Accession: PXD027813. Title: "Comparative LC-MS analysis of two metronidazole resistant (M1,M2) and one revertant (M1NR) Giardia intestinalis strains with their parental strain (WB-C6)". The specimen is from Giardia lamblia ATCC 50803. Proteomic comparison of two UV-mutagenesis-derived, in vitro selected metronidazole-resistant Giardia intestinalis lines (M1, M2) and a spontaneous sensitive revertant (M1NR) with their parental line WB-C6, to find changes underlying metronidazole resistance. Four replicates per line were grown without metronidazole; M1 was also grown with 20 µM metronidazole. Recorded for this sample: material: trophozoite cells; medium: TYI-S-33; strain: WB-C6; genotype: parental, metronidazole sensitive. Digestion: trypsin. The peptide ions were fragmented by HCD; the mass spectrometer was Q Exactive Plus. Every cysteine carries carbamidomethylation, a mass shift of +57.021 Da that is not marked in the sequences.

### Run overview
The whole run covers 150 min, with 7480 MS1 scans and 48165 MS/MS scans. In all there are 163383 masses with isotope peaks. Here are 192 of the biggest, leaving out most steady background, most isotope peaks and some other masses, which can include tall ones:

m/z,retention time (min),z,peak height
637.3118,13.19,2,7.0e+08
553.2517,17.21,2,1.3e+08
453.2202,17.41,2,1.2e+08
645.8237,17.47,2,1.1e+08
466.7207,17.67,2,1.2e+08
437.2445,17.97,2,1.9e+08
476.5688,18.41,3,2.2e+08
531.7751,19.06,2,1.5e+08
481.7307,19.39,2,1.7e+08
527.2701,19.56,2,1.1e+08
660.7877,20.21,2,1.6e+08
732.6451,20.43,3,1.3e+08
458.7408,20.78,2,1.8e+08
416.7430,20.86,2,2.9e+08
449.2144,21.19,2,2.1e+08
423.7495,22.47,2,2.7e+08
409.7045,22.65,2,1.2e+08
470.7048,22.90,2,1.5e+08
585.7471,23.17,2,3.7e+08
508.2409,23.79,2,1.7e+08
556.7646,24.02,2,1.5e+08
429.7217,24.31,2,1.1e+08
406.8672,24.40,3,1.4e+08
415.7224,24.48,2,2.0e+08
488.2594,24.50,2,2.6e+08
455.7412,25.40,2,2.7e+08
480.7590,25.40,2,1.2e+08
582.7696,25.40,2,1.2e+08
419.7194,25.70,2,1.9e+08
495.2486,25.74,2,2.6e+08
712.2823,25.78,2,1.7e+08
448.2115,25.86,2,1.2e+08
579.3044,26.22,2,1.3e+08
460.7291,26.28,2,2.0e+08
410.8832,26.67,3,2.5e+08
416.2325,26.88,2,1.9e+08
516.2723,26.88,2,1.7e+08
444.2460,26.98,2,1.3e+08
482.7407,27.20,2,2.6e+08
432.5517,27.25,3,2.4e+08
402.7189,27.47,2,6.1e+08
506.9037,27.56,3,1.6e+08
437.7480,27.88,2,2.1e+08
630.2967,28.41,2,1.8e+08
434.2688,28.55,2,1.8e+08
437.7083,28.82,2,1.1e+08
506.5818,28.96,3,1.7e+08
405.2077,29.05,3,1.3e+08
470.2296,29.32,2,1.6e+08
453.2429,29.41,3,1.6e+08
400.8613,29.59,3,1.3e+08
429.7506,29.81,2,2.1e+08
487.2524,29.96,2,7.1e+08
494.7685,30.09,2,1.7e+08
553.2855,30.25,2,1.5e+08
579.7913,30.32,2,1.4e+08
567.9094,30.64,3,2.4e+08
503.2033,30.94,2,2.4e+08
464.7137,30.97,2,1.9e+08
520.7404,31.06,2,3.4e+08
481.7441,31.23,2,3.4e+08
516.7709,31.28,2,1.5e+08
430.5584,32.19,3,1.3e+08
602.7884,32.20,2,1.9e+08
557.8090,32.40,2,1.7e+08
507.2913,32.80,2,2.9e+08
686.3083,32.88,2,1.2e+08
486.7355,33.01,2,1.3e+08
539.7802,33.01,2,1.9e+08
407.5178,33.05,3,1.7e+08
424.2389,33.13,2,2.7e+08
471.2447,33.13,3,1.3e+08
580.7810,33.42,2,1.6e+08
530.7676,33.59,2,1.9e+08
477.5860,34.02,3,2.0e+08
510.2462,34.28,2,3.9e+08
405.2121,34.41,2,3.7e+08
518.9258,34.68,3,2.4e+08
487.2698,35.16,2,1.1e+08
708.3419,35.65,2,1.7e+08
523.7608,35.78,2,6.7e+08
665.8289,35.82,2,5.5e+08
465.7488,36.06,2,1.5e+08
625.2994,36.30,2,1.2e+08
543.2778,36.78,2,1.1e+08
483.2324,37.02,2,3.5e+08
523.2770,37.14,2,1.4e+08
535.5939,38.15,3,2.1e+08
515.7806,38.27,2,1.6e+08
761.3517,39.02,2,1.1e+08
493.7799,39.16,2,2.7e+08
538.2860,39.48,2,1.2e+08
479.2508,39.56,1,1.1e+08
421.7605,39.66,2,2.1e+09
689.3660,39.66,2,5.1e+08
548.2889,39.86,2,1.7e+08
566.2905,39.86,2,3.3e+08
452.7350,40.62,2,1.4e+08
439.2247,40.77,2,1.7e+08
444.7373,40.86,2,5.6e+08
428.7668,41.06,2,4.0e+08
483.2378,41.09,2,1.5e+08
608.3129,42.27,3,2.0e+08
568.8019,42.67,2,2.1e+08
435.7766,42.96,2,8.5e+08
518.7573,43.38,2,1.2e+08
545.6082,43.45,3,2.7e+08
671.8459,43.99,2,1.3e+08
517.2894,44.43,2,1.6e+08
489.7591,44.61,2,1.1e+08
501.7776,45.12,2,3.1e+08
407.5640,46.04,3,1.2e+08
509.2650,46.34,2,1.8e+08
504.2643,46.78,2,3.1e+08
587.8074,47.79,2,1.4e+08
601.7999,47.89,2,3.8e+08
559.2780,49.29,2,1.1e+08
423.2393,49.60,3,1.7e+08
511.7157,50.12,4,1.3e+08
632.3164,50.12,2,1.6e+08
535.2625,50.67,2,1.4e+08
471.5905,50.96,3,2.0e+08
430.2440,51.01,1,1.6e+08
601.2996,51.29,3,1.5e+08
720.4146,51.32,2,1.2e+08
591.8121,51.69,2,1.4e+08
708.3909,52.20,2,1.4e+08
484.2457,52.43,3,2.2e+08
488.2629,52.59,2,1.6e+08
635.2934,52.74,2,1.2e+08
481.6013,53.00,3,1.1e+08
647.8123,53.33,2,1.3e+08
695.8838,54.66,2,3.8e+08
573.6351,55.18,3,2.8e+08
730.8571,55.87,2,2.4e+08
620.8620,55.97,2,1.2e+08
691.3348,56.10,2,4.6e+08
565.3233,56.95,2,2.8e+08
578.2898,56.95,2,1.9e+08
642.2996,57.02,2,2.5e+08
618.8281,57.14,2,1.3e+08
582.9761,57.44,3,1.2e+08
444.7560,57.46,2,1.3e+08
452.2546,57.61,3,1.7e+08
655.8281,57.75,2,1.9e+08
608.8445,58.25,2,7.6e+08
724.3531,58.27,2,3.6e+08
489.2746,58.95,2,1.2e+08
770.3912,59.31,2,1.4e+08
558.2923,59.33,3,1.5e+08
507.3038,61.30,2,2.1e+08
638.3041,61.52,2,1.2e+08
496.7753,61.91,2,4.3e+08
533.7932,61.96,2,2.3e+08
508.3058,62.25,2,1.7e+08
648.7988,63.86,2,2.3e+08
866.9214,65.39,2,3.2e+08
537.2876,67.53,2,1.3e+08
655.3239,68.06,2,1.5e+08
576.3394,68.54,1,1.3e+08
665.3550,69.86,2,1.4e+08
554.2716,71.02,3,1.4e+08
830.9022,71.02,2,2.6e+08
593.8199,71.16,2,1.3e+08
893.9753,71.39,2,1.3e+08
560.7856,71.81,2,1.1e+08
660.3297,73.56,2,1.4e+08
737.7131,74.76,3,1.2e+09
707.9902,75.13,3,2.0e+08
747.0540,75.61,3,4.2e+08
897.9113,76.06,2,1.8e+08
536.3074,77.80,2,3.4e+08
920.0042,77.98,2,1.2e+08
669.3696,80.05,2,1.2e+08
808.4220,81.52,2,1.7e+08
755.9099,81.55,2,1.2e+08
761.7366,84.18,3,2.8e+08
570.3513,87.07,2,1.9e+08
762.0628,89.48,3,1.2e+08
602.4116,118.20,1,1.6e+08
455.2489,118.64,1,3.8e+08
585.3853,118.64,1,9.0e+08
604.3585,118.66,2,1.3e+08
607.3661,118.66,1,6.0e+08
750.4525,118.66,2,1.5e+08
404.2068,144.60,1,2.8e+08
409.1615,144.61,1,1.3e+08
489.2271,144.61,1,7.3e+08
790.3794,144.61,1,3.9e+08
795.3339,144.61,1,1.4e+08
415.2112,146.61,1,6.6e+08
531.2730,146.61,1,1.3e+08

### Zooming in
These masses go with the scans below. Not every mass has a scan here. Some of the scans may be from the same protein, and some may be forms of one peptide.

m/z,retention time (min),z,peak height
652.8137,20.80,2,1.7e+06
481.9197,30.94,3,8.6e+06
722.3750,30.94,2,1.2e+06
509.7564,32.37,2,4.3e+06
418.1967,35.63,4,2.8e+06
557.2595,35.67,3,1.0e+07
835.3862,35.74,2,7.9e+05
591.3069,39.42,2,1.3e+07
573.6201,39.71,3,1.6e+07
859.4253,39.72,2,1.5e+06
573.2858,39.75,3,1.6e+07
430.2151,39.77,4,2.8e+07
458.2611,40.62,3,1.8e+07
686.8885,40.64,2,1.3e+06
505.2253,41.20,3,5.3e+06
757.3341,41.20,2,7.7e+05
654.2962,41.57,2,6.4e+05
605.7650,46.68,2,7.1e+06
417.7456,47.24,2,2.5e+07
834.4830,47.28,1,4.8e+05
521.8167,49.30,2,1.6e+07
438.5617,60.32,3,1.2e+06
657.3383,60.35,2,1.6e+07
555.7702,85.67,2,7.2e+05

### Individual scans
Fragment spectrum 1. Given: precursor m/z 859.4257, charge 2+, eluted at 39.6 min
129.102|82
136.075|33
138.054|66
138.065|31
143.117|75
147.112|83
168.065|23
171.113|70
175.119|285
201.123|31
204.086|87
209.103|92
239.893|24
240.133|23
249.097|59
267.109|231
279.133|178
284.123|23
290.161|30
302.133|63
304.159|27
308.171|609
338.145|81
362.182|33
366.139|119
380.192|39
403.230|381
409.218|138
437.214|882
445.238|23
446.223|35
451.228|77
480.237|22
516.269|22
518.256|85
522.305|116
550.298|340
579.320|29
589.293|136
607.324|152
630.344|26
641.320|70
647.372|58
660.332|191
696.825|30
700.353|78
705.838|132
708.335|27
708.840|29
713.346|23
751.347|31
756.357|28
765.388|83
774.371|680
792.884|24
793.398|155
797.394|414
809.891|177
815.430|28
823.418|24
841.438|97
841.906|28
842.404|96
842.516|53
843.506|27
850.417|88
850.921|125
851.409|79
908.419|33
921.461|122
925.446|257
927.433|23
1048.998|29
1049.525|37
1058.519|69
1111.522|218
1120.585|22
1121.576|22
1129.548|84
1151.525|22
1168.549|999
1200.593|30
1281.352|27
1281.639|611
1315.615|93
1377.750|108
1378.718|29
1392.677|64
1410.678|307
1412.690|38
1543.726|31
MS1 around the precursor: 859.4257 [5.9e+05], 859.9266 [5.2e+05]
Annotation: {"y1": 175.119, "y2": 304.159, "y3": 403.230, "y4": 518.256, "y5": 589.293, "y6": 660.332, "y7": 797.394, "y8": 925.446, "y9": 1111.522, "y10": 1168.549, "y11": 1281.639, "y11^2+": 641.320, "y12": 1410.678, "y12^2+": 705.838, "y13^2+": 774.371, "y14^2+": 809.891, "b2": 171.113, "b3": 308.171, "b4": 437.214, "b5": 550.298, "b6": 607.324, "b7": 793.398, "b8": 921.461, "b9": 1058.519, "b10": 1129.548, "b11": 1200.593, "b12": 1315.615, "b14": 1543.726, "y8-17": 908.419, "y10-17": 1151.525, "y12-18": 1392.677, "b3-18": 290.161, "a2": 143.117, "a4": 409.218, "a5": 522.305, "precursor-18^2+": 850.417, "int. AH": 209.103, "int. HE-18": 249.097, "int. HE": 267.109, "int. AHE": 338.145, "int. HEI-18": 362.182, "int. HEI": 380.192, "int. AHEI": 451.228, "precursor-18^2+ isotope": 850.921}
Suggested sequence: VAHEIGWQHAADVER
ID confidence: near certain
Competing matches: -
From: Ribosomal protein L13a (GL50803_0011247, A8BU75)

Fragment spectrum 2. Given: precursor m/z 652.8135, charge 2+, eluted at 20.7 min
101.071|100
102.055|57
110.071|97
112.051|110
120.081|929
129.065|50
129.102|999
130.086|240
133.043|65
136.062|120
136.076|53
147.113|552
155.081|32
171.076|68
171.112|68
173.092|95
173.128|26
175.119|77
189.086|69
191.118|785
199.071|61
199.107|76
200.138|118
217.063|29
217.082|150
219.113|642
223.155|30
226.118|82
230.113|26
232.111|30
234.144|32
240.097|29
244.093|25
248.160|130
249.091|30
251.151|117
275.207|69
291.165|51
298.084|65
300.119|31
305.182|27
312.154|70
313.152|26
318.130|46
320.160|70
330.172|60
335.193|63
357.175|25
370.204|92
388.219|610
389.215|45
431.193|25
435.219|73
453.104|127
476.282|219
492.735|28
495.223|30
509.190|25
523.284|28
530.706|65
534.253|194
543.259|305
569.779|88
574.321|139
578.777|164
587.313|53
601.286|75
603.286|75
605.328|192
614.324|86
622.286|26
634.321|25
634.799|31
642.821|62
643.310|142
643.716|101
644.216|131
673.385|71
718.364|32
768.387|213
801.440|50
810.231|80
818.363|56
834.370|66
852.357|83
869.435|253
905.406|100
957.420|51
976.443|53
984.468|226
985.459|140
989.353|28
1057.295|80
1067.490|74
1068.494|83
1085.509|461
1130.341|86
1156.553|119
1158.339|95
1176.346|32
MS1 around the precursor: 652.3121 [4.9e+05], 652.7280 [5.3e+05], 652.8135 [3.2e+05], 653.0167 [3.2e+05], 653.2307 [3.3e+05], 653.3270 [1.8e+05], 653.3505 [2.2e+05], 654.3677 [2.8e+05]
Annotation: {"y1": 147.113, "y2": 275.207, "y4": 476.282, "y5": 605.328, "y6": 768.387, "y7": 869.435, "y7^2+": 435.219, "y8": 984.468, "y8^2+": 492.735, "y9": 1085.509, "y9^2+": 543.259, "y10": 1156.553, "y10^2+": 578.777, "b2": 219.113, "b3": 320.160, "y1-18": 129.102, "y1-17": 130.086, "y5-18": 587.313, "y9-18": 1067.490, "y9-18^2+": 534.253, "a2": 191.118, "precursor-18^2+": 643.310, "int. AT-18": 155.081, "int. AT": 173.092, "int. TD-28": 189.086, "int. TD-18": 199.071, "int. TD": 217.082, "int. TDT-18": 300.119, "int. TDT": 318.130, "int. DTYE": 509.190, "Imm-E": 102.055, "Imm-F": 120.081, "Imm-Y": 136.076, "y9-18 isotope": 1068.494}
Suggested sequence: FATDTYESNKK at M+1
ID confidence: near certain
Competing matches: -
From: Tubulin-specific chaperone A (GL50803_001649, A8BUC8)

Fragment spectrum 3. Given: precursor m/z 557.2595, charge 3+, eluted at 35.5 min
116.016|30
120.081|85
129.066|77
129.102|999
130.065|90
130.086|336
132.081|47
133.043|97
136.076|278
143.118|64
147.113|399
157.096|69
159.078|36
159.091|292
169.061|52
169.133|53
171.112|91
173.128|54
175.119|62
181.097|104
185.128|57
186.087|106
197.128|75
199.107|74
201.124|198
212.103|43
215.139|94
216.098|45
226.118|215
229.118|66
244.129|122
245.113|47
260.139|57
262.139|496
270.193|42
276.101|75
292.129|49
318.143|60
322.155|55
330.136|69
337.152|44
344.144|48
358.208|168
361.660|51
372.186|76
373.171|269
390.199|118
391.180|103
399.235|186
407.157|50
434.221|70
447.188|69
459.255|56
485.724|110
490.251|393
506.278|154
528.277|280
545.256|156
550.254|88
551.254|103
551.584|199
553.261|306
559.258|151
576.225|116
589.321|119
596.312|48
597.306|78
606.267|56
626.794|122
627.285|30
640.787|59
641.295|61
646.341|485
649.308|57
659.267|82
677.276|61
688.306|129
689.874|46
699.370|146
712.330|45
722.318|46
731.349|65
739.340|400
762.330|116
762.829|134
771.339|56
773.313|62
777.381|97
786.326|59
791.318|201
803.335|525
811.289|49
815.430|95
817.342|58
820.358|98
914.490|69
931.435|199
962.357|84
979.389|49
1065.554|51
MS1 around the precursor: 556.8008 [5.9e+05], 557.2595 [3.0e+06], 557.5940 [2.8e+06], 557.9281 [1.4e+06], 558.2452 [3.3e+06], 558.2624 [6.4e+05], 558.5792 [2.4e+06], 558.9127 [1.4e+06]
Annotation: {"y1": 147.113, "y2": 262.139, "y3": 390.199, "y4": 553.261, "y5": 739.340, "y6^2+": 434.221, "b2": 270.193, "b3": 399.235, "b4": 528.277, "b5": 688.306, "b6": 803.335, "b7": 931.435, "b8^2+": 559.258, "b9^2+": 640.787, "b11^2+": 762.330, "y1-18": 129.102, "y1-17": 130.086, "y2-18": 244.129, "y2-17": 245.113, "y3-18": 372.186, "y3-17": 373.171, "y5-17": 722.318, "y5-17^2+": 361.660, "b8-18^2+": 550.254, "precursor-18^3+": 551.254, "precursor-17^3+": 551.584, "int. YQ": 292.129, "int. YQD": 407.157, "Imm-C(cam)": 133.043, "Imm-Y": 136.076, "Imm-W": 159.091, "b9^2+ isotope": 641.295, "b11^2+ isotope": 762.829}
Suggested sequence: RLEECDKWYQDK
ID confidence: near certain
Competing matches: -
From: Ribosomal protein L13a (GL50803_0011247, A8BU75)

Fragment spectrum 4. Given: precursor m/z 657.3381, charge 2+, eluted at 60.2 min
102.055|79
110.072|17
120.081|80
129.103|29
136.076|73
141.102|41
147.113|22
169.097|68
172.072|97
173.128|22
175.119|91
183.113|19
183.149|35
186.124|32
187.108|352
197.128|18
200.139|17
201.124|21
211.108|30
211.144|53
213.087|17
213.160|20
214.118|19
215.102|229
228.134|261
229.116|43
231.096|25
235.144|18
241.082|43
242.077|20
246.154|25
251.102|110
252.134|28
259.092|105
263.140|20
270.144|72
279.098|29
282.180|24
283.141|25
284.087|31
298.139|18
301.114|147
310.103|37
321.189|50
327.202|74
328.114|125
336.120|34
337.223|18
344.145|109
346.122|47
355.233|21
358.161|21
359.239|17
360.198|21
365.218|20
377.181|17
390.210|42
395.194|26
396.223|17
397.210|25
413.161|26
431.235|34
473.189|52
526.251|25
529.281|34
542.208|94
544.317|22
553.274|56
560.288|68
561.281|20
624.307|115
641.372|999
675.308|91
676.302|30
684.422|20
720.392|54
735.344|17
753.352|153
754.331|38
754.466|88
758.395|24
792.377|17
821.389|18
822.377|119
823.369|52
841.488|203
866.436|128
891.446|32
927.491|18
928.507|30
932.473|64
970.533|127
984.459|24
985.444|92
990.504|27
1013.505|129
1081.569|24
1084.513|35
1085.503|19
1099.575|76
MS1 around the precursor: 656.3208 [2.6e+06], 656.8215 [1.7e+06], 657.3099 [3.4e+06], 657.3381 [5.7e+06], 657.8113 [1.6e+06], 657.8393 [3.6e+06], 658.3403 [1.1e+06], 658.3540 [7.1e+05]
Annotation: {"y1": 175.119, "y2": 246.154, "y3": 359.239, "y5": 544.317, "y6": 641.372, "y6^2+": 321.189, "y8": 841.488, "y9": 970.533, "y10": 1099.575, "b2": 215.102, "b3": 344.145, "b4": 473.189, "y10-18": 1081.569, "b5-18": 542.208, "a2": 187.108, "int. IPA": 282.180, "int. PAN": 283.141, "int. EES-18": 328.114, "int. EES": 346.122, "int. VEE": 358.161, "int. IPAN": 396.223, "Imm-E": 102.055}
Suggested sequence: DVEESIPANLAR
ID confidence: near certain
Competing matches: -
From: Tubulin-specific chaperone A (GL50803_001649, A8BUC8)
Likely also present: NGEFLEAYSGAR, charge 2, m/z 657.31; its peaks: b2 172.072, b3 301.114, y4 390.210, y5 553.274, y6 624.307, y7 753.352, y8 866.436, y9 1013.505

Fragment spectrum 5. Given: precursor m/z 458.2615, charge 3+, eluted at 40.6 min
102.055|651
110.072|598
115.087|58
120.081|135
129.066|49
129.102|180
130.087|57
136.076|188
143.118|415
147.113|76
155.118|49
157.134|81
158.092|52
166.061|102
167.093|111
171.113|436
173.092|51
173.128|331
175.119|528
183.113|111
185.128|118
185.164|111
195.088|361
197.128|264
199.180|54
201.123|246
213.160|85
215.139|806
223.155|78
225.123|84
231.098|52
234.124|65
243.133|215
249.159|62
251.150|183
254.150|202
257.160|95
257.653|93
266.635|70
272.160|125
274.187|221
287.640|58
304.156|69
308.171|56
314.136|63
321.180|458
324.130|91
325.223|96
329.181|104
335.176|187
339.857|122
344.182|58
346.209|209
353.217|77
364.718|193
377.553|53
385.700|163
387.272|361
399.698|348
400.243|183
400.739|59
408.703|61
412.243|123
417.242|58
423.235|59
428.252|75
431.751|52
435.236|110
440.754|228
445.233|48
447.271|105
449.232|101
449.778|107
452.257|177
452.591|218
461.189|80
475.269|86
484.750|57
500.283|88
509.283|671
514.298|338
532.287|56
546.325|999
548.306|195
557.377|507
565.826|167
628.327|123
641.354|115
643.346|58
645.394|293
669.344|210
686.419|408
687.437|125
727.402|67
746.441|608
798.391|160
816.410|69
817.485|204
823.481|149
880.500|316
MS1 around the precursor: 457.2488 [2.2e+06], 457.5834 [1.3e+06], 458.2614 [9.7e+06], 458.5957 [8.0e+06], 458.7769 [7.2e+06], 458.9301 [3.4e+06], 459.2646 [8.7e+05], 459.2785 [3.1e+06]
Annotation: {"y1": 175.119, "y2": 274.187, "y3": 387.272, "y5": 557.377, "y6": 686.419, "y7": 823.481, "y7^2+": 412.243, "y8": 880.500, "y8^2+": 440.754, "y9^2+": 509.283, "y9^3+": 339.857, "y10^2+": 565.826, "y10^3+": 377.553, "b2": 243.133, "b6^2+": 344.182, "b7^2+": 408.703, "y1-17": 158.092, "y2-17": 257.160, "y8-18^2+": 431.751, "y9-18^2+": 500.283, "b2-18": 225.123, "b4-18": 475.269, "b5-18": 532.287, "b6-18": 669.344, "b6-18^2+": 335.176, "b7-18": 798.391, "b7-18^2+": 399.698, "b8-18^2+": 449.232, "b9-18^2+": 484.750, "a1": 102.055, "a2": 215.139, "precursor-18^3+": 452.257, "precursor-17^3+": 452.591, "int. VA-28": 143.118, "int. AL-28": 157.134, "int. HG-28": 167.093, "int. VA": 171.113, "int. AL": 185.128, "int. LV-28": 185.164, "int. HG": 195.088, "int. LV": 213.160, "int. LH-28": 223.155, "int. LH": 251.150, "int. LHG": 308.171, "int. GHE": 324.130, "int. LHGH": 445.233, "int. HGHE": 461.189, "Imm-H": 110.072}
Suggested sequence: ELLHGHEVALVR
ID confidence: near certain
Competing matches: -
From: Ribosomal protein L13a (GL50803_0011247, A8BU75)

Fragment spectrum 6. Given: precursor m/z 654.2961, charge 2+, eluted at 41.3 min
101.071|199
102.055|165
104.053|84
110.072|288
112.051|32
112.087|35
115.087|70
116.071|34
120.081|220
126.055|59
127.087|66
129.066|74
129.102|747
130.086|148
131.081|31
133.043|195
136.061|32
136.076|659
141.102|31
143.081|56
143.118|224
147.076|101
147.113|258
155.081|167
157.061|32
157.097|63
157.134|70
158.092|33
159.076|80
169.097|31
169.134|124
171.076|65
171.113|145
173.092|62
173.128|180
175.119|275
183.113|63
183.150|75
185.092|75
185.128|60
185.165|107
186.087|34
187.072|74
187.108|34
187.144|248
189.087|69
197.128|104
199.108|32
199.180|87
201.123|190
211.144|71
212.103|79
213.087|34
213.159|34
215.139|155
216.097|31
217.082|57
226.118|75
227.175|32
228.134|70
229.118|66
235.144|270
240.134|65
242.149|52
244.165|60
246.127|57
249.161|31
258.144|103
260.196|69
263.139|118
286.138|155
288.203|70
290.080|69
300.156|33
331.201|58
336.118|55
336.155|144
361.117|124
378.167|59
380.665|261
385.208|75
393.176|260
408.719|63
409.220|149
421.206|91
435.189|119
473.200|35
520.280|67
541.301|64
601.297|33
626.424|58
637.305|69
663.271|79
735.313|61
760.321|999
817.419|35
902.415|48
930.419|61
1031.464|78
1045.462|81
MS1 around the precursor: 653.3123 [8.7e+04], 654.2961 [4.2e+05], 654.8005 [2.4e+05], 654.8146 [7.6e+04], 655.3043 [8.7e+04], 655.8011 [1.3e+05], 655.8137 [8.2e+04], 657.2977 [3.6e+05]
Annotation: {"y1": 175.119, "y5": 663.271, "y6": 760.321, "y6^2+": 380.665, "y8": 930.419, "y9": 1045.462, "b2": 263.139, "b3": 378.167, "b4": 435.189, "b8": 902.415, "y1-17": 158.092, "a2": 235.144, "int. DGI": 286.138, "int. YDG": 336.118, "Imm-R-17": 112.087, "Imm-C(cam)": 133.043, "Imm-Y": 136.076}
Suggested sequence: VYDGIPPCCAR
ID confidence: near certain
Competing matches: -
From: Ribosomal protein L13a (GL50803_0011247, A8BU75)

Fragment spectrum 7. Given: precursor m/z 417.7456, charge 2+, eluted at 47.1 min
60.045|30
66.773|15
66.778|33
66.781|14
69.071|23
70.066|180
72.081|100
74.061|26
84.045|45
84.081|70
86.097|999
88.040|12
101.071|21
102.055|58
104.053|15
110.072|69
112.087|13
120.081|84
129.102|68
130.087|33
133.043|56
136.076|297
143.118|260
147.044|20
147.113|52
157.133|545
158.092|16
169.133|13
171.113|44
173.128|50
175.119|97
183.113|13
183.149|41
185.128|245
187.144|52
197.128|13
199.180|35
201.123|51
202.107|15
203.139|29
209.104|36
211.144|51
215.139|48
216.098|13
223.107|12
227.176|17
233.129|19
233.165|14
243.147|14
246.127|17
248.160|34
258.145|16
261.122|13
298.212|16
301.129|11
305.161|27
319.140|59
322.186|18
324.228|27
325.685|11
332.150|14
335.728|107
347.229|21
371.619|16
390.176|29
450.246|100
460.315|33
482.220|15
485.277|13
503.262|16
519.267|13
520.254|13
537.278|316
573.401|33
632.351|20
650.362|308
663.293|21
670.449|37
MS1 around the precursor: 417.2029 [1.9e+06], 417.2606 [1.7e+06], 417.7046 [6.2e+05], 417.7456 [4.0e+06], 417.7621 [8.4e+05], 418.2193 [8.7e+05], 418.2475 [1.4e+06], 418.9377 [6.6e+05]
Annotation: {"y1": 175.119, "y2": 322.186, "y4": 450.246, "y5": 537.278, "y6": 650.362, "y6^2+": 325.685, "b2": 185.128, "b3": 298.212, "y1-17": 158.092, "y2-17": 305.161, "y5-18": 519.267, "y5-17": 520.254, "y6-18": 632.351, "a2": 157.133, "int. IS-28": 173.128, "int. IS-18": 183.113, "int. II-28": 199.180, "int. IS": 201.123, "int. SGA": 216.098, "int. II": 227.176, "int. ISG": 258.145, "Imm-S": 60.045, "Imm-L/I": 86.097, "Imm-R-17": 112.087, "Imm-F": 120.081}
Suggested sequence: AIISGAFR
ID confidence: near certain
Competing matches: -
From: Ribosomal protein L13a (GL50803_0011247, A8BU75)

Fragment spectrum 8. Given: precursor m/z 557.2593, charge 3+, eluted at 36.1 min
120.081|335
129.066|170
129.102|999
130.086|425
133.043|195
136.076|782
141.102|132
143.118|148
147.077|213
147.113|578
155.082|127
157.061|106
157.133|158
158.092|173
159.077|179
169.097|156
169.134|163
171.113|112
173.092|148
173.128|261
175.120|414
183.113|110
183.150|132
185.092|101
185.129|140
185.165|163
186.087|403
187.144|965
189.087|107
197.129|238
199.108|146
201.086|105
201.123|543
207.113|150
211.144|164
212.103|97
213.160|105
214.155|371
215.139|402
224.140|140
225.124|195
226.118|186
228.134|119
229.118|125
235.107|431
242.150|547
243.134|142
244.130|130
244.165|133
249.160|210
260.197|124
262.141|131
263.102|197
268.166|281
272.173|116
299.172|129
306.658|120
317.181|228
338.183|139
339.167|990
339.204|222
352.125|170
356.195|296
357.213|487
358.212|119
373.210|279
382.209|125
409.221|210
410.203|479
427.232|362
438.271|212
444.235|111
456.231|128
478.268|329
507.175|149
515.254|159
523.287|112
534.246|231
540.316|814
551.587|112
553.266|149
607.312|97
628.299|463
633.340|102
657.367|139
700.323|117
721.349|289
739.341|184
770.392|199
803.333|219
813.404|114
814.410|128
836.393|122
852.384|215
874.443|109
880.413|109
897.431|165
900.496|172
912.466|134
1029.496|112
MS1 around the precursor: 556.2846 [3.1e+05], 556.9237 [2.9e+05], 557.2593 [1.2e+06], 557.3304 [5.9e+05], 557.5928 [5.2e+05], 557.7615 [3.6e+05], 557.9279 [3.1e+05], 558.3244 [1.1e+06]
Same precursor as scan 3. Recurring here: scan 3's b6, y1, y2, y4 and y5.
Annotation: {"y1": 147.113, "y2": 262.141, "y4": 553.266, "y5": 739.341, "b6": 803.333, "y1-18": 129.102, "y1-17": 130.086, "y2-18": 244.130, "b3-17": 382.209, "precursor-17^3+": 551.587, "Imm-C(cam)": 133.043, "Imm-Y": 136.076}
Suggested sequence: RLEECDKWYQDK
ID confidence: very likely
Competing matches: -
From: Ribosomal protein L13a (GL50803_0011247, A8BU75)

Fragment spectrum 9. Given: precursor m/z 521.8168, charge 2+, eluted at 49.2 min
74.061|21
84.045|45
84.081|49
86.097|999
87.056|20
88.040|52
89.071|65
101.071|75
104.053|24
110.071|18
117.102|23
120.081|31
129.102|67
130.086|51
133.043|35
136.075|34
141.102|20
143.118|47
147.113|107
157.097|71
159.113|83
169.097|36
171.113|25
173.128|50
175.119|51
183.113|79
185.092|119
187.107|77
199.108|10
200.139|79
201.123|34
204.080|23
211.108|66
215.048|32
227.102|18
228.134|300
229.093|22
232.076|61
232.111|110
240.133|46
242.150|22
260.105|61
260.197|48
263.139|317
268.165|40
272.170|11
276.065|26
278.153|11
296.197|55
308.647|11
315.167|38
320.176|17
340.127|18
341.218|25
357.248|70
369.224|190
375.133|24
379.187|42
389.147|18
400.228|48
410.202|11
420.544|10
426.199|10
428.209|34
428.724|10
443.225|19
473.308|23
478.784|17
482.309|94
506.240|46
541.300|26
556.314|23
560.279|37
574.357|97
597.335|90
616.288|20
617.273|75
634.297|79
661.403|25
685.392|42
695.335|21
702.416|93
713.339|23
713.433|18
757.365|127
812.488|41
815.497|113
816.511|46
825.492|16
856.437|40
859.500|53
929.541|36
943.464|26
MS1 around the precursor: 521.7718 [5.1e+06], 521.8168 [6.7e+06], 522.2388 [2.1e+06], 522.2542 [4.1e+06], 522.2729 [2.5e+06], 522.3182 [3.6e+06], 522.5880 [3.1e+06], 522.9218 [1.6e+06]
Annotation: {"y1": 147.113, "y2": 260.197, "y4": 473.308, "y5": 574.357, "y6": 702.416, "y7": 815.497, "y8": 929.541, "b2": 228.134, "b3": 341.218, "y1-18": 129.102, "y1-17": 130.086, "y6-17": 685.392, "b2-17": 211.108, "a2": 200.139, "int. TNV": 315.167, "int. QTNV": 443.225, "Imm-T": 74.061, "Imm-Q-17": 84.045, "Imm-K-17": 84.081, "Imm-L/I": 86.097, "Imm-N": 87.056, "Imm-Q": 101.071}
Suggested sequence: LNIQTNVIK
ID confidence: near certain
Competing matches: -
From: Tubulin-specific chaperone A (GL50803_001649, A8BUC8)
Likely also present: VSVCDIPPR, charge 2, m/z 521.77; its peaks: y1 175.119, b2 187.107, y2 272.170, y3 369.224, y4 482.309, y5 597.335, y6 757.365, y7 856.437, y8 943.464

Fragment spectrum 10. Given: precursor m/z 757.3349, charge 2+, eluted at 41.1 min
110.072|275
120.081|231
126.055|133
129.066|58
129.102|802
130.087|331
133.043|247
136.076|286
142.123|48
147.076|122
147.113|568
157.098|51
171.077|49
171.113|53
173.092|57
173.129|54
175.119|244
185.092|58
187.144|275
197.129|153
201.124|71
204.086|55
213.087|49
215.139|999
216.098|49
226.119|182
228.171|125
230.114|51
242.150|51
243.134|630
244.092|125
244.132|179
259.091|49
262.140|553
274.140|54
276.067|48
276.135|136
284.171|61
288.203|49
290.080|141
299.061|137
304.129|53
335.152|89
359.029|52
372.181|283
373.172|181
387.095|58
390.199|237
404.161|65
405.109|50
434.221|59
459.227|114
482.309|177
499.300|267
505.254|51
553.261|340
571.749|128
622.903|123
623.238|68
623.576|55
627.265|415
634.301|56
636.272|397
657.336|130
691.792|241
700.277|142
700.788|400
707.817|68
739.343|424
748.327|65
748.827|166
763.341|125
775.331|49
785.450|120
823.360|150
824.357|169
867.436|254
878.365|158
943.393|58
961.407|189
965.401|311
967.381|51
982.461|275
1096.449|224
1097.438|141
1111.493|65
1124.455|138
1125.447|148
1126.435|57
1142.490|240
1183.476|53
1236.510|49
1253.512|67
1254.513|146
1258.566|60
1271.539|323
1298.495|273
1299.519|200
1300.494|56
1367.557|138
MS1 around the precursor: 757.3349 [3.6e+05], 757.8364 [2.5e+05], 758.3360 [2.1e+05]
Compared with scan 8, the neutral mass is about 156.10 Da lighter. Recurring here: scan 8's y1, y2, y4 and y5.
Annotation: {"y1": 147.113, "y2": 262.140, "y3": 390.199, "y4": 553.261, "y5": 739.343, "y6": 867.436, "y6^2+": 434.221, "y7": 982.461, "y8": 1142.490, "y8^2+": 571.749, "y9": 1271.539, "y9^2+": 636.272, "y10^2+": 700.788, "b2": 243.134, "b3": 372.181, "b6": 775.331, "b7": 961.407, "b10": 1367.557, "y1-18": 129.102, "y1-17": 130.087, "y2-18": 244.132, "y3-17": 373.172, "y9-17": 1254.513, "y9-18^2+": 627.265, "y10-18^2+": 691.792, "b7-18": 943.393, "a2": 215.139, "precursor-18^2+": 748.327, "precursor-17^2+": 748.827, "int. QD-28": 216.098, "int. QD": 244.092, "int. EE": 259.091, "int. CD": 276.067, "int. EC": 290.080, "int. ECD-18": 387.095, "int. CDK": 404.161, "int. ECD": 405.109, "Imm-C(cam)": 133.043, "Imm-Y": 136.076}
Suggested sequence: LEECDKWYQDK
ID confidence: near certain
Competing matches: -
From: Ribosomal protein L13a (GL50803_0011247, A8BU75)

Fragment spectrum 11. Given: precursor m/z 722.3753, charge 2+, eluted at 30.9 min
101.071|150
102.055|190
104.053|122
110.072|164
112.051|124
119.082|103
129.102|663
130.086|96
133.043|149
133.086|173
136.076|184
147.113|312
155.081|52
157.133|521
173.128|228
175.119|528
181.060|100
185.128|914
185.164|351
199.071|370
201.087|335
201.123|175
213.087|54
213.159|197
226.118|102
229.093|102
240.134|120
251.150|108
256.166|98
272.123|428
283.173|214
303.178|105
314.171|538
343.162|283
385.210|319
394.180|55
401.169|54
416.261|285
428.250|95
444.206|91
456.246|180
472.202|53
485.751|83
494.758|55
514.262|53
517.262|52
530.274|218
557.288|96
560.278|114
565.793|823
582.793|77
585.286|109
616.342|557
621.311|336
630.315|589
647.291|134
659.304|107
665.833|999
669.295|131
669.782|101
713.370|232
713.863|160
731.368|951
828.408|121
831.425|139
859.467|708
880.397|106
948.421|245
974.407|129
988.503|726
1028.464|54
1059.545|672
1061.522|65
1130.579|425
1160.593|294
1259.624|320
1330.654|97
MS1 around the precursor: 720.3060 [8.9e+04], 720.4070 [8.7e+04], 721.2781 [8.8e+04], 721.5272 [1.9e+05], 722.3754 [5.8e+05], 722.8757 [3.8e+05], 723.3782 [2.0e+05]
Annotation: {"y1": 175.119, "y2": 303.178, "y3": 416.261, "y5": 616.342, "y6": 731.368, "y7": 859.467, "y8": 988.503, "y8^2+": 494.758, "y9": 1059.545, "y9^2+": 530.274, "y10": 1130.579, "y10^2+": 565.793, "y11": 1259.624, "y11^2+": 630.315, "y12": 1330.654, "y12^2+": 665.833, "b2": 185.128, "b3": 314.171, "b4": 385.210, "b5": 456.246, "b6": 585.286, "b8": 828.408, "y8-18^2+": 485.751, "y11-18^2+": 621.311, "a2": 157.133, "a5": 428.250, "precursor-17^2+": 713.863, "int. AE": 201.087, "int. AEA": 272.123, "int. AEAA": 343.162, "int. EAAE": 401.169, "int. AEKD": 444.206, "Imm-Q": 101.071, "Imm-E": 102.055}
Suggested sequence: IAEAAEKDAELQR
ID confidence: near certain
Competing matches: -
From: Ribosomal protein L13a (GL50803_0011247, A8BU75)

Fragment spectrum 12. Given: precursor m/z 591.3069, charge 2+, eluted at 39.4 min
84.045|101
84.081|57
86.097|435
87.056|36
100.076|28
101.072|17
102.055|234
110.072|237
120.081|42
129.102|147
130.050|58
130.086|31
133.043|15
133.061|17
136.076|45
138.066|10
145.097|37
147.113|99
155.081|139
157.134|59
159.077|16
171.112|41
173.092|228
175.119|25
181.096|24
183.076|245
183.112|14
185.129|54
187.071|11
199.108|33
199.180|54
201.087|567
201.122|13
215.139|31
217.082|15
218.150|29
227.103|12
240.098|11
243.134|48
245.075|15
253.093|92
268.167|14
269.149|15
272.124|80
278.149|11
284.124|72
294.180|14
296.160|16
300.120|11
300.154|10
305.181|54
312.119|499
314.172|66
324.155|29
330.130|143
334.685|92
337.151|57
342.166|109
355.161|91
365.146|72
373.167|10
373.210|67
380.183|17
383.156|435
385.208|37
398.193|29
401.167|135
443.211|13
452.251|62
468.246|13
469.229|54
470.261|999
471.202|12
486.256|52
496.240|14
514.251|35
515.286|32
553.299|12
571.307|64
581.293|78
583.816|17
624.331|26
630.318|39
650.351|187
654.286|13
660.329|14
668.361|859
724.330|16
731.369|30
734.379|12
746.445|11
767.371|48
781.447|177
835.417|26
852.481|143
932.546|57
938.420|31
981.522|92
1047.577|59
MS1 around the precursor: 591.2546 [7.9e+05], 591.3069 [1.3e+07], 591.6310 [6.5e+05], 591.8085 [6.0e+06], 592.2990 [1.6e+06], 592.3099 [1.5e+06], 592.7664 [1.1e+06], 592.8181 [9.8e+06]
Annotation: {"y1": 147.113, "y3": 373.210, "y4": 470.261, "y5": 571.307, "y6": 668.361, "y6^2+": 334.685, "y7": 781.447, "y8": 852.481, "y9": 981.522, "b2": 201.087, "b3": 330.130, "b4": 401.167, "b5": 514.251, "y1-18": 129.102, "y1-17": 130.086, "y4-18": 452.251, "y5-18": 553.299, "y6-18": 650.351, "b2-18": 183.076, "b3-18": 312.119, "b4-18": 383.156, "b5-18": 496.240, "a1": 102.055, "a2": 173.092, "a5": 486.256, "int. AL-28": 157.134, "int. PT-28": 171.112, "int. PT-18": 181.096, "int. AL": 185.129, "int. PT": 199.108, "int. PE": 227.103, "int. AEA": 272.124, "int. PTP-18": 278.149, "int. PTP": 296.160, "int. EAL": 314.172, "int. PPE": 324.155, "int. AEAL": 385.208, "Imm-E-18": 84.045, "Imm-K-17": 84.081, "Imm-L/I": 86.097}
Suggested sequence: EAEALPTPPEK
ID confidence: near certain
Competing matches: -
From: Tubulin-specific chaperone A (GL50803_001649, A8BUC8)

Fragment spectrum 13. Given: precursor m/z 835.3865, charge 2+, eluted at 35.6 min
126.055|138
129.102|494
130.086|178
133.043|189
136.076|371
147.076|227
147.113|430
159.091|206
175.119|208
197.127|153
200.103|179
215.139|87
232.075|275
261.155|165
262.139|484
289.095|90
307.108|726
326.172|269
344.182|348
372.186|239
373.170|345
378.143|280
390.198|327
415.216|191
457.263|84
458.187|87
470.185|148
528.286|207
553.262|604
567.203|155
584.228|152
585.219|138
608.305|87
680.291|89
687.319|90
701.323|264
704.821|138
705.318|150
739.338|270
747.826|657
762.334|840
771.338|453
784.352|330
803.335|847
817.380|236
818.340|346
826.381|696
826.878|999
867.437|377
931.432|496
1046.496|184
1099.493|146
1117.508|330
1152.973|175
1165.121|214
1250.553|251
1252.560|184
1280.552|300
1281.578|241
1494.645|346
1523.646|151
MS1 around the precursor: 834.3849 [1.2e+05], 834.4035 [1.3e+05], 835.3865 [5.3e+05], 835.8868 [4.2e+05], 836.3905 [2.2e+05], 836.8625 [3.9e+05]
The same neutral mass as scan 3, at another charge and at about the same time. Recurring here: that scan's b6, b7, b11^2+, y1, y2, y3, y4 and y5.
Annotation: {"y1": 147.113, "y2": 262.139, "y3": 390.198, "y4": 553.262, "y5": 739.338, "y6": 867.437, "b4": 528.286, "b6": 803.335, "b7": 931.432, "b8": 1117.508, "b10^2+": 704.821, "b11": 1523.646, "b11^2+": 762.334, "y1-18": 129.102, "y1-17": 130.086, "y3-18": 372.186, "y3-17": 373.170, "b8-18": 1099.493, "precursor-18^2+": 826.381, "precursor-17^2+": 826.878, "Imm-C(cam)": 133.043, "Imm-Y": 136.076, "Imm-W": 159.091, "b10^2+ isotope": 705.318}
Suggested sequence: RLEECDKWYQDK
ID confidence: near certain
Competing matches: -
From: Ribosomal protein L13a (GL50803_0011247, A8BU75)

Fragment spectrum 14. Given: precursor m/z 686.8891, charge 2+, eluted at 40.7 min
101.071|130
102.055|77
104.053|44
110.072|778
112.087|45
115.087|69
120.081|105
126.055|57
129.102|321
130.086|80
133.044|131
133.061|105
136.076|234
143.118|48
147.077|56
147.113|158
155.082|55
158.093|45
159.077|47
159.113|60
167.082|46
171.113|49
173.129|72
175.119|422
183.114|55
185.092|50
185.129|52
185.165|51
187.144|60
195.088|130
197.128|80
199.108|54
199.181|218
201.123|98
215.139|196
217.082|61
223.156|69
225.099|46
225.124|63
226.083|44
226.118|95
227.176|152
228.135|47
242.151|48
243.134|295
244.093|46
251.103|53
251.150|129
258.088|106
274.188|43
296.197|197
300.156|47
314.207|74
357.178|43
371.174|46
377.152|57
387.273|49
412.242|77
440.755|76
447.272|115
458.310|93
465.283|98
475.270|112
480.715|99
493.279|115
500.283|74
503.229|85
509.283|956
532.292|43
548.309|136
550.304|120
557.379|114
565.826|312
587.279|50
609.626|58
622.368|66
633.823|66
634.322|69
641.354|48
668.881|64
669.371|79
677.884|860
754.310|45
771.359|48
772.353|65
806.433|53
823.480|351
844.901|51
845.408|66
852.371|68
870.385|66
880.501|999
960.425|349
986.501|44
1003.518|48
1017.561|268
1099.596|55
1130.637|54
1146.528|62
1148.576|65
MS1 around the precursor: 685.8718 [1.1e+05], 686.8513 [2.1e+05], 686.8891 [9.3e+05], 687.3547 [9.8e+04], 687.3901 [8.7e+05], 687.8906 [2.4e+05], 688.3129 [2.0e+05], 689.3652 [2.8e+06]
The same neutral mass as scan 5, in a different charge state and at about the same time. Shared peaks include scan 5's y3, y5, y7, y7^2+, y8, y8^2+, y9^2+ and y10^2+.
Annotation: {"y1": 175.119, "y2": 274.188, "y3": 387.273, "y4": 458.310, "y5": 557.379, "y7": 823.480, "y7^2+": 412.242, "y8": 880.501, "y8^2+": 440.755, "y9": 1017.561, "y9^2+": 509.283, "y10": 1130.637, "y10^2+": 565.826, "y11^2+": 622.368, "b2": 243.134, "b4": 493.279, "b5": 550.304, "b9": 986.501, "b10": 1099.596, "y1-17": 158.093, "y9-18^2+": 500.283, "b2-18": 225.124, "b4-18": 475.270, "b5-18": 532.292, "a1": 102.055, "a2": 215.139, "a4": 465.283, "precursor-18^2+": 677.884, "int. VA-28": 143.118, "int. VA": 171.113, "int. AL": 185.129, "int. HG": 195.088, "int. LL-28": 199.181, "int. LH-28": 223.156, "int. LL": 227.176, "int. LH": 251.150, "int. EVA": 300.156, "Imm-H": 110.072, "Imm-R-17": 112.087}
Suggested sequence: ELLHGHEVALVR
ID confidence: near certain
Competing matches: -
From: Ribosomal protein L13a (GL50803_0011247, A8BU75)

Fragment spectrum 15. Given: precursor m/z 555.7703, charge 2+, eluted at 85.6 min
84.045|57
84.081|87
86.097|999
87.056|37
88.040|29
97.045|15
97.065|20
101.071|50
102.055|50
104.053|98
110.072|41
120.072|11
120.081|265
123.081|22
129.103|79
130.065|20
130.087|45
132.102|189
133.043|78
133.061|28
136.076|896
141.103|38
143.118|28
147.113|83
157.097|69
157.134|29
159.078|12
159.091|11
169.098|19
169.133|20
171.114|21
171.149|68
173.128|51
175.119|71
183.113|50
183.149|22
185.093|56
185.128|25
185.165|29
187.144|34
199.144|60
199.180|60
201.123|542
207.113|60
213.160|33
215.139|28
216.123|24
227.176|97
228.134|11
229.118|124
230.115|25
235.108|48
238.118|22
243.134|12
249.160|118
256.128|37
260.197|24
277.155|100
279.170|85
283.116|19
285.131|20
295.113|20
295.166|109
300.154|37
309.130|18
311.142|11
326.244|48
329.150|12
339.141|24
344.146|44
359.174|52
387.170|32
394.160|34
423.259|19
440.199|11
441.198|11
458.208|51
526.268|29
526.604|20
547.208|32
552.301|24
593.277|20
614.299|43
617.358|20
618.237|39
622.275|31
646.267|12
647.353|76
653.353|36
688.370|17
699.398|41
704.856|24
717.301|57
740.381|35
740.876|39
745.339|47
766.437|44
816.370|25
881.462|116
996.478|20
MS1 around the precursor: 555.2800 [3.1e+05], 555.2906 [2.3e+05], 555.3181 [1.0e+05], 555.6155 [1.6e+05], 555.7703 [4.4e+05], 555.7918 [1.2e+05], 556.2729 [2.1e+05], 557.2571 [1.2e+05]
Annotation: {"y1": 132.102, "y2": 295.166, "b2": 199.144, "b3": 359.174, "b6": 614.299, "b7": 745.339, "b8": 816.370, "y2-18": 277.155, "a2": 171.149, "int. PSA-18": 238.118, "int. PSA": 256.128, "int. PSAM": 387.170, "int. PSAMA": 458.208, "Imm-L/I": 86.097, "Imm-M": 104.053, "Imm-C(cam)": 133.043, "Imm-Y": 136.076}
Suggested sequence: VVCPSAMAYL
ID confidence: likely
Competing matches: -
From: Ribosomal protein L13a (GL50803_0011247, A8BU75), if the peptide is right

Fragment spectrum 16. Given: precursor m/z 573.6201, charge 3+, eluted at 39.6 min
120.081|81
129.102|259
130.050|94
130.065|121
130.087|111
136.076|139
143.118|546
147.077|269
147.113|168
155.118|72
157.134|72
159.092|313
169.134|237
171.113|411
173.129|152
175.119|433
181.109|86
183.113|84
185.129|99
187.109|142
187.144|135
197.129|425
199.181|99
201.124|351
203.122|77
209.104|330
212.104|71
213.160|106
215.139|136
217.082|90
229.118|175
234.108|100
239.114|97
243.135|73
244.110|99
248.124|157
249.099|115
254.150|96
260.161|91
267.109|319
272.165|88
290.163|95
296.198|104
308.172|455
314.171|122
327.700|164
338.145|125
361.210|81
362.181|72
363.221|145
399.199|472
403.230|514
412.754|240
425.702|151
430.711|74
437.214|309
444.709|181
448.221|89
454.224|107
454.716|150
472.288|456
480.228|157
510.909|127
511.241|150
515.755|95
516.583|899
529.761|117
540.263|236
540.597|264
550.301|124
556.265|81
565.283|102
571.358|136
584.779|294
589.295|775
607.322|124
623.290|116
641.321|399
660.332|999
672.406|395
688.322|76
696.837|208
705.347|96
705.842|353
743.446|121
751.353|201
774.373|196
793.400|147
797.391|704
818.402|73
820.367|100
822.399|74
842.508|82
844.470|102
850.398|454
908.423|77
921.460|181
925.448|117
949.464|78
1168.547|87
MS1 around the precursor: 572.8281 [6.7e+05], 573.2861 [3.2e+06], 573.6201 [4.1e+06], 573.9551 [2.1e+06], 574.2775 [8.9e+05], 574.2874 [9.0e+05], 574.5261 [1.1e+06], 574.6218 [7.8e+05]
Annotation: {"y1": 175.119, "y3": 403.230, "y5": 589.295, "y6": 660.332, "y7": 797.391, "y7^2+": 399.199, "y8": 925.448, "y9^2+": 556.265, "y10": 1168.547, "y10^2+": 584.779, "y11^2+": 641.321, "y12^2+": 705.842, "y13^2+": 774.373, "y13^3+": 516.583, "y14^3+": 540.263, "b2": 171.113, "b3": 308.172, "b4": 437.214, "b5": 550.301, "b6": 607.322, "b7": 793.400, "b8": 921.460, "b9^2+": 529.761, "b10^2+": 565.283, "y8-17": 908.423, "y8-18^2+": 454.224, "y8-17^2+": 454.716, "y12-18^2+": 696.837, "b3-18": 290.163, "a2": 143.118, "int. AH-28": 181.109, "int. VE-28": 201.124, "int. AH": 209.104, "int. EI-28": 215.139, "int. VE": 229.118, "int. HE-28": 239.114, "int. EI": 243.135, "int. GW": 244.110, "int. HE-18": 249.099, "int. HE": 267.109, "int. AHE": 338.145, "Imm-W": 159.092, "y14^3+ isotope": 540.597}
Suggested sequence: VAHEIGWQHAADVER at M+1
ID confidence: near certain
Competing matches: -
From: Ribosomal protein L13a (GL50803_0011247, A8BU75)

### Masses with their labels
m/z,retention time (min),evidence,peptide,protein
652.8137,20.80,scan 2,FATDTYESNKK at M+1,Tubulin-specific chaperone A (A8BUC8)
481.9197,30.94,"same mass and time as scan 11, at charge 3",IAEAAEKDAELQR,Ribosomal protein L13a (A8BU75)
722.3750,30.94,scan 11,IAEAAEKDAELQR,Ribosomal protein L13a (A8BU75)
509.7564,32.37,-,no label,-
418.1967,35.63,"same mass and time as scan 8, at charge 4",RLEECDKWYQDK,Ribosomal protein L13a (A8BU75)
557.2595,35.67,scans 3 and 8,RLEECDKWYQDK,Ribosomal protein L13a (A8BU75)
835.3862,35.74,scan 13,RLEECDKWYQDK,Ribosomal protein L13a (A8BU75)
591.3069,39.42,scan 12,EAEALPTPPEK,Tubulin-specific chaperone A (A8BUC8)
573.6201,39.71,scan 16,VAHEIGWQHAADVER at M+1,Ribosomal protein L13a (A8BU75)
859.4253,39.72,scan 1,VAHEIGWQHAADVER,Ribosomal protein L13a (A8BU75)
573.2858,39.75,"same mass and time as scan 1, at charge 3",VAHEIGWQHAADVER,Ribosomal protein L13a (A8BU75)
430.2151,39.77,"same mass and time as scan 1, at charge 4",VAHEIGWQHAADVER,Ribosomal protein L13a (A8BU75)
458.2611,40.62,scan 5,ELLHGHEVALVR,Ribosomal protein L13a (A8BU75)
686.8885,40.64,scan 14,ELLHGHEVALVR,Ribosomal protein L13a (A8BU75)
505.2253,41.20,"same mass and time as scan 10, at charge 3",LEECDKWYQDK,Ribosomal protein L13a (A8BU75)
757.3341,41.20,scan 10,LEECDKWYQDK,Ribosomal protein L13a (A8BU75)
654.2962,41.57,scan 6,VYDGIPPCCAR,Ribosomal protein L13a (A8BU75)
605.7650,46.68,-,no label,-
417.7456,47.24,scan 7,AIISGAFR,Ribosomal protein L13a (A8BU75)
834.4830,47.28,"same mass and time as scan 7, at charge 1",AIISGAFR,Ribosomal protein L13a (A8BU75)
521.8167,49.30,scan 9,LNIQTNVIK,Tubulin-specific chaperone A (A8BUC8)
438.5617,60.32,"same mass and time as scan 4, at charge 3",DVEESIPANLAR,Tubulin-specific chaperone A (A8BUC8)
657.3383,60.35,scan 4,DVEESIPANLAR,Tubulin-specific chaperone A (A8BUC8)
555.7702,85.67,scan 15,VVCPSAMAYL (uncertain),"Ribosomal protein L13a (A8BU75), if the peptide is right"

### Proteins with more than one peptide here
- Scans 1, 3, 5, 6, 7, 8, 10, 11, 13, 14 and 16: 7 peptides of Ribosomal protein L13a (GL50803_0011247, A8BU75). These scans cover residues 23-34, 38-45, 101-111, 138-152, 157-168 and 175-187 of its 197 residues. Scan 15 may belong here too.
- Scans 2, 4, 9 and 12: 4 peptides of Tubulin-specific chaperone A (GL50803_001649, A8BUC8). These scans cover residues 49-69, 83-93 and 104-114 of its 114 residues.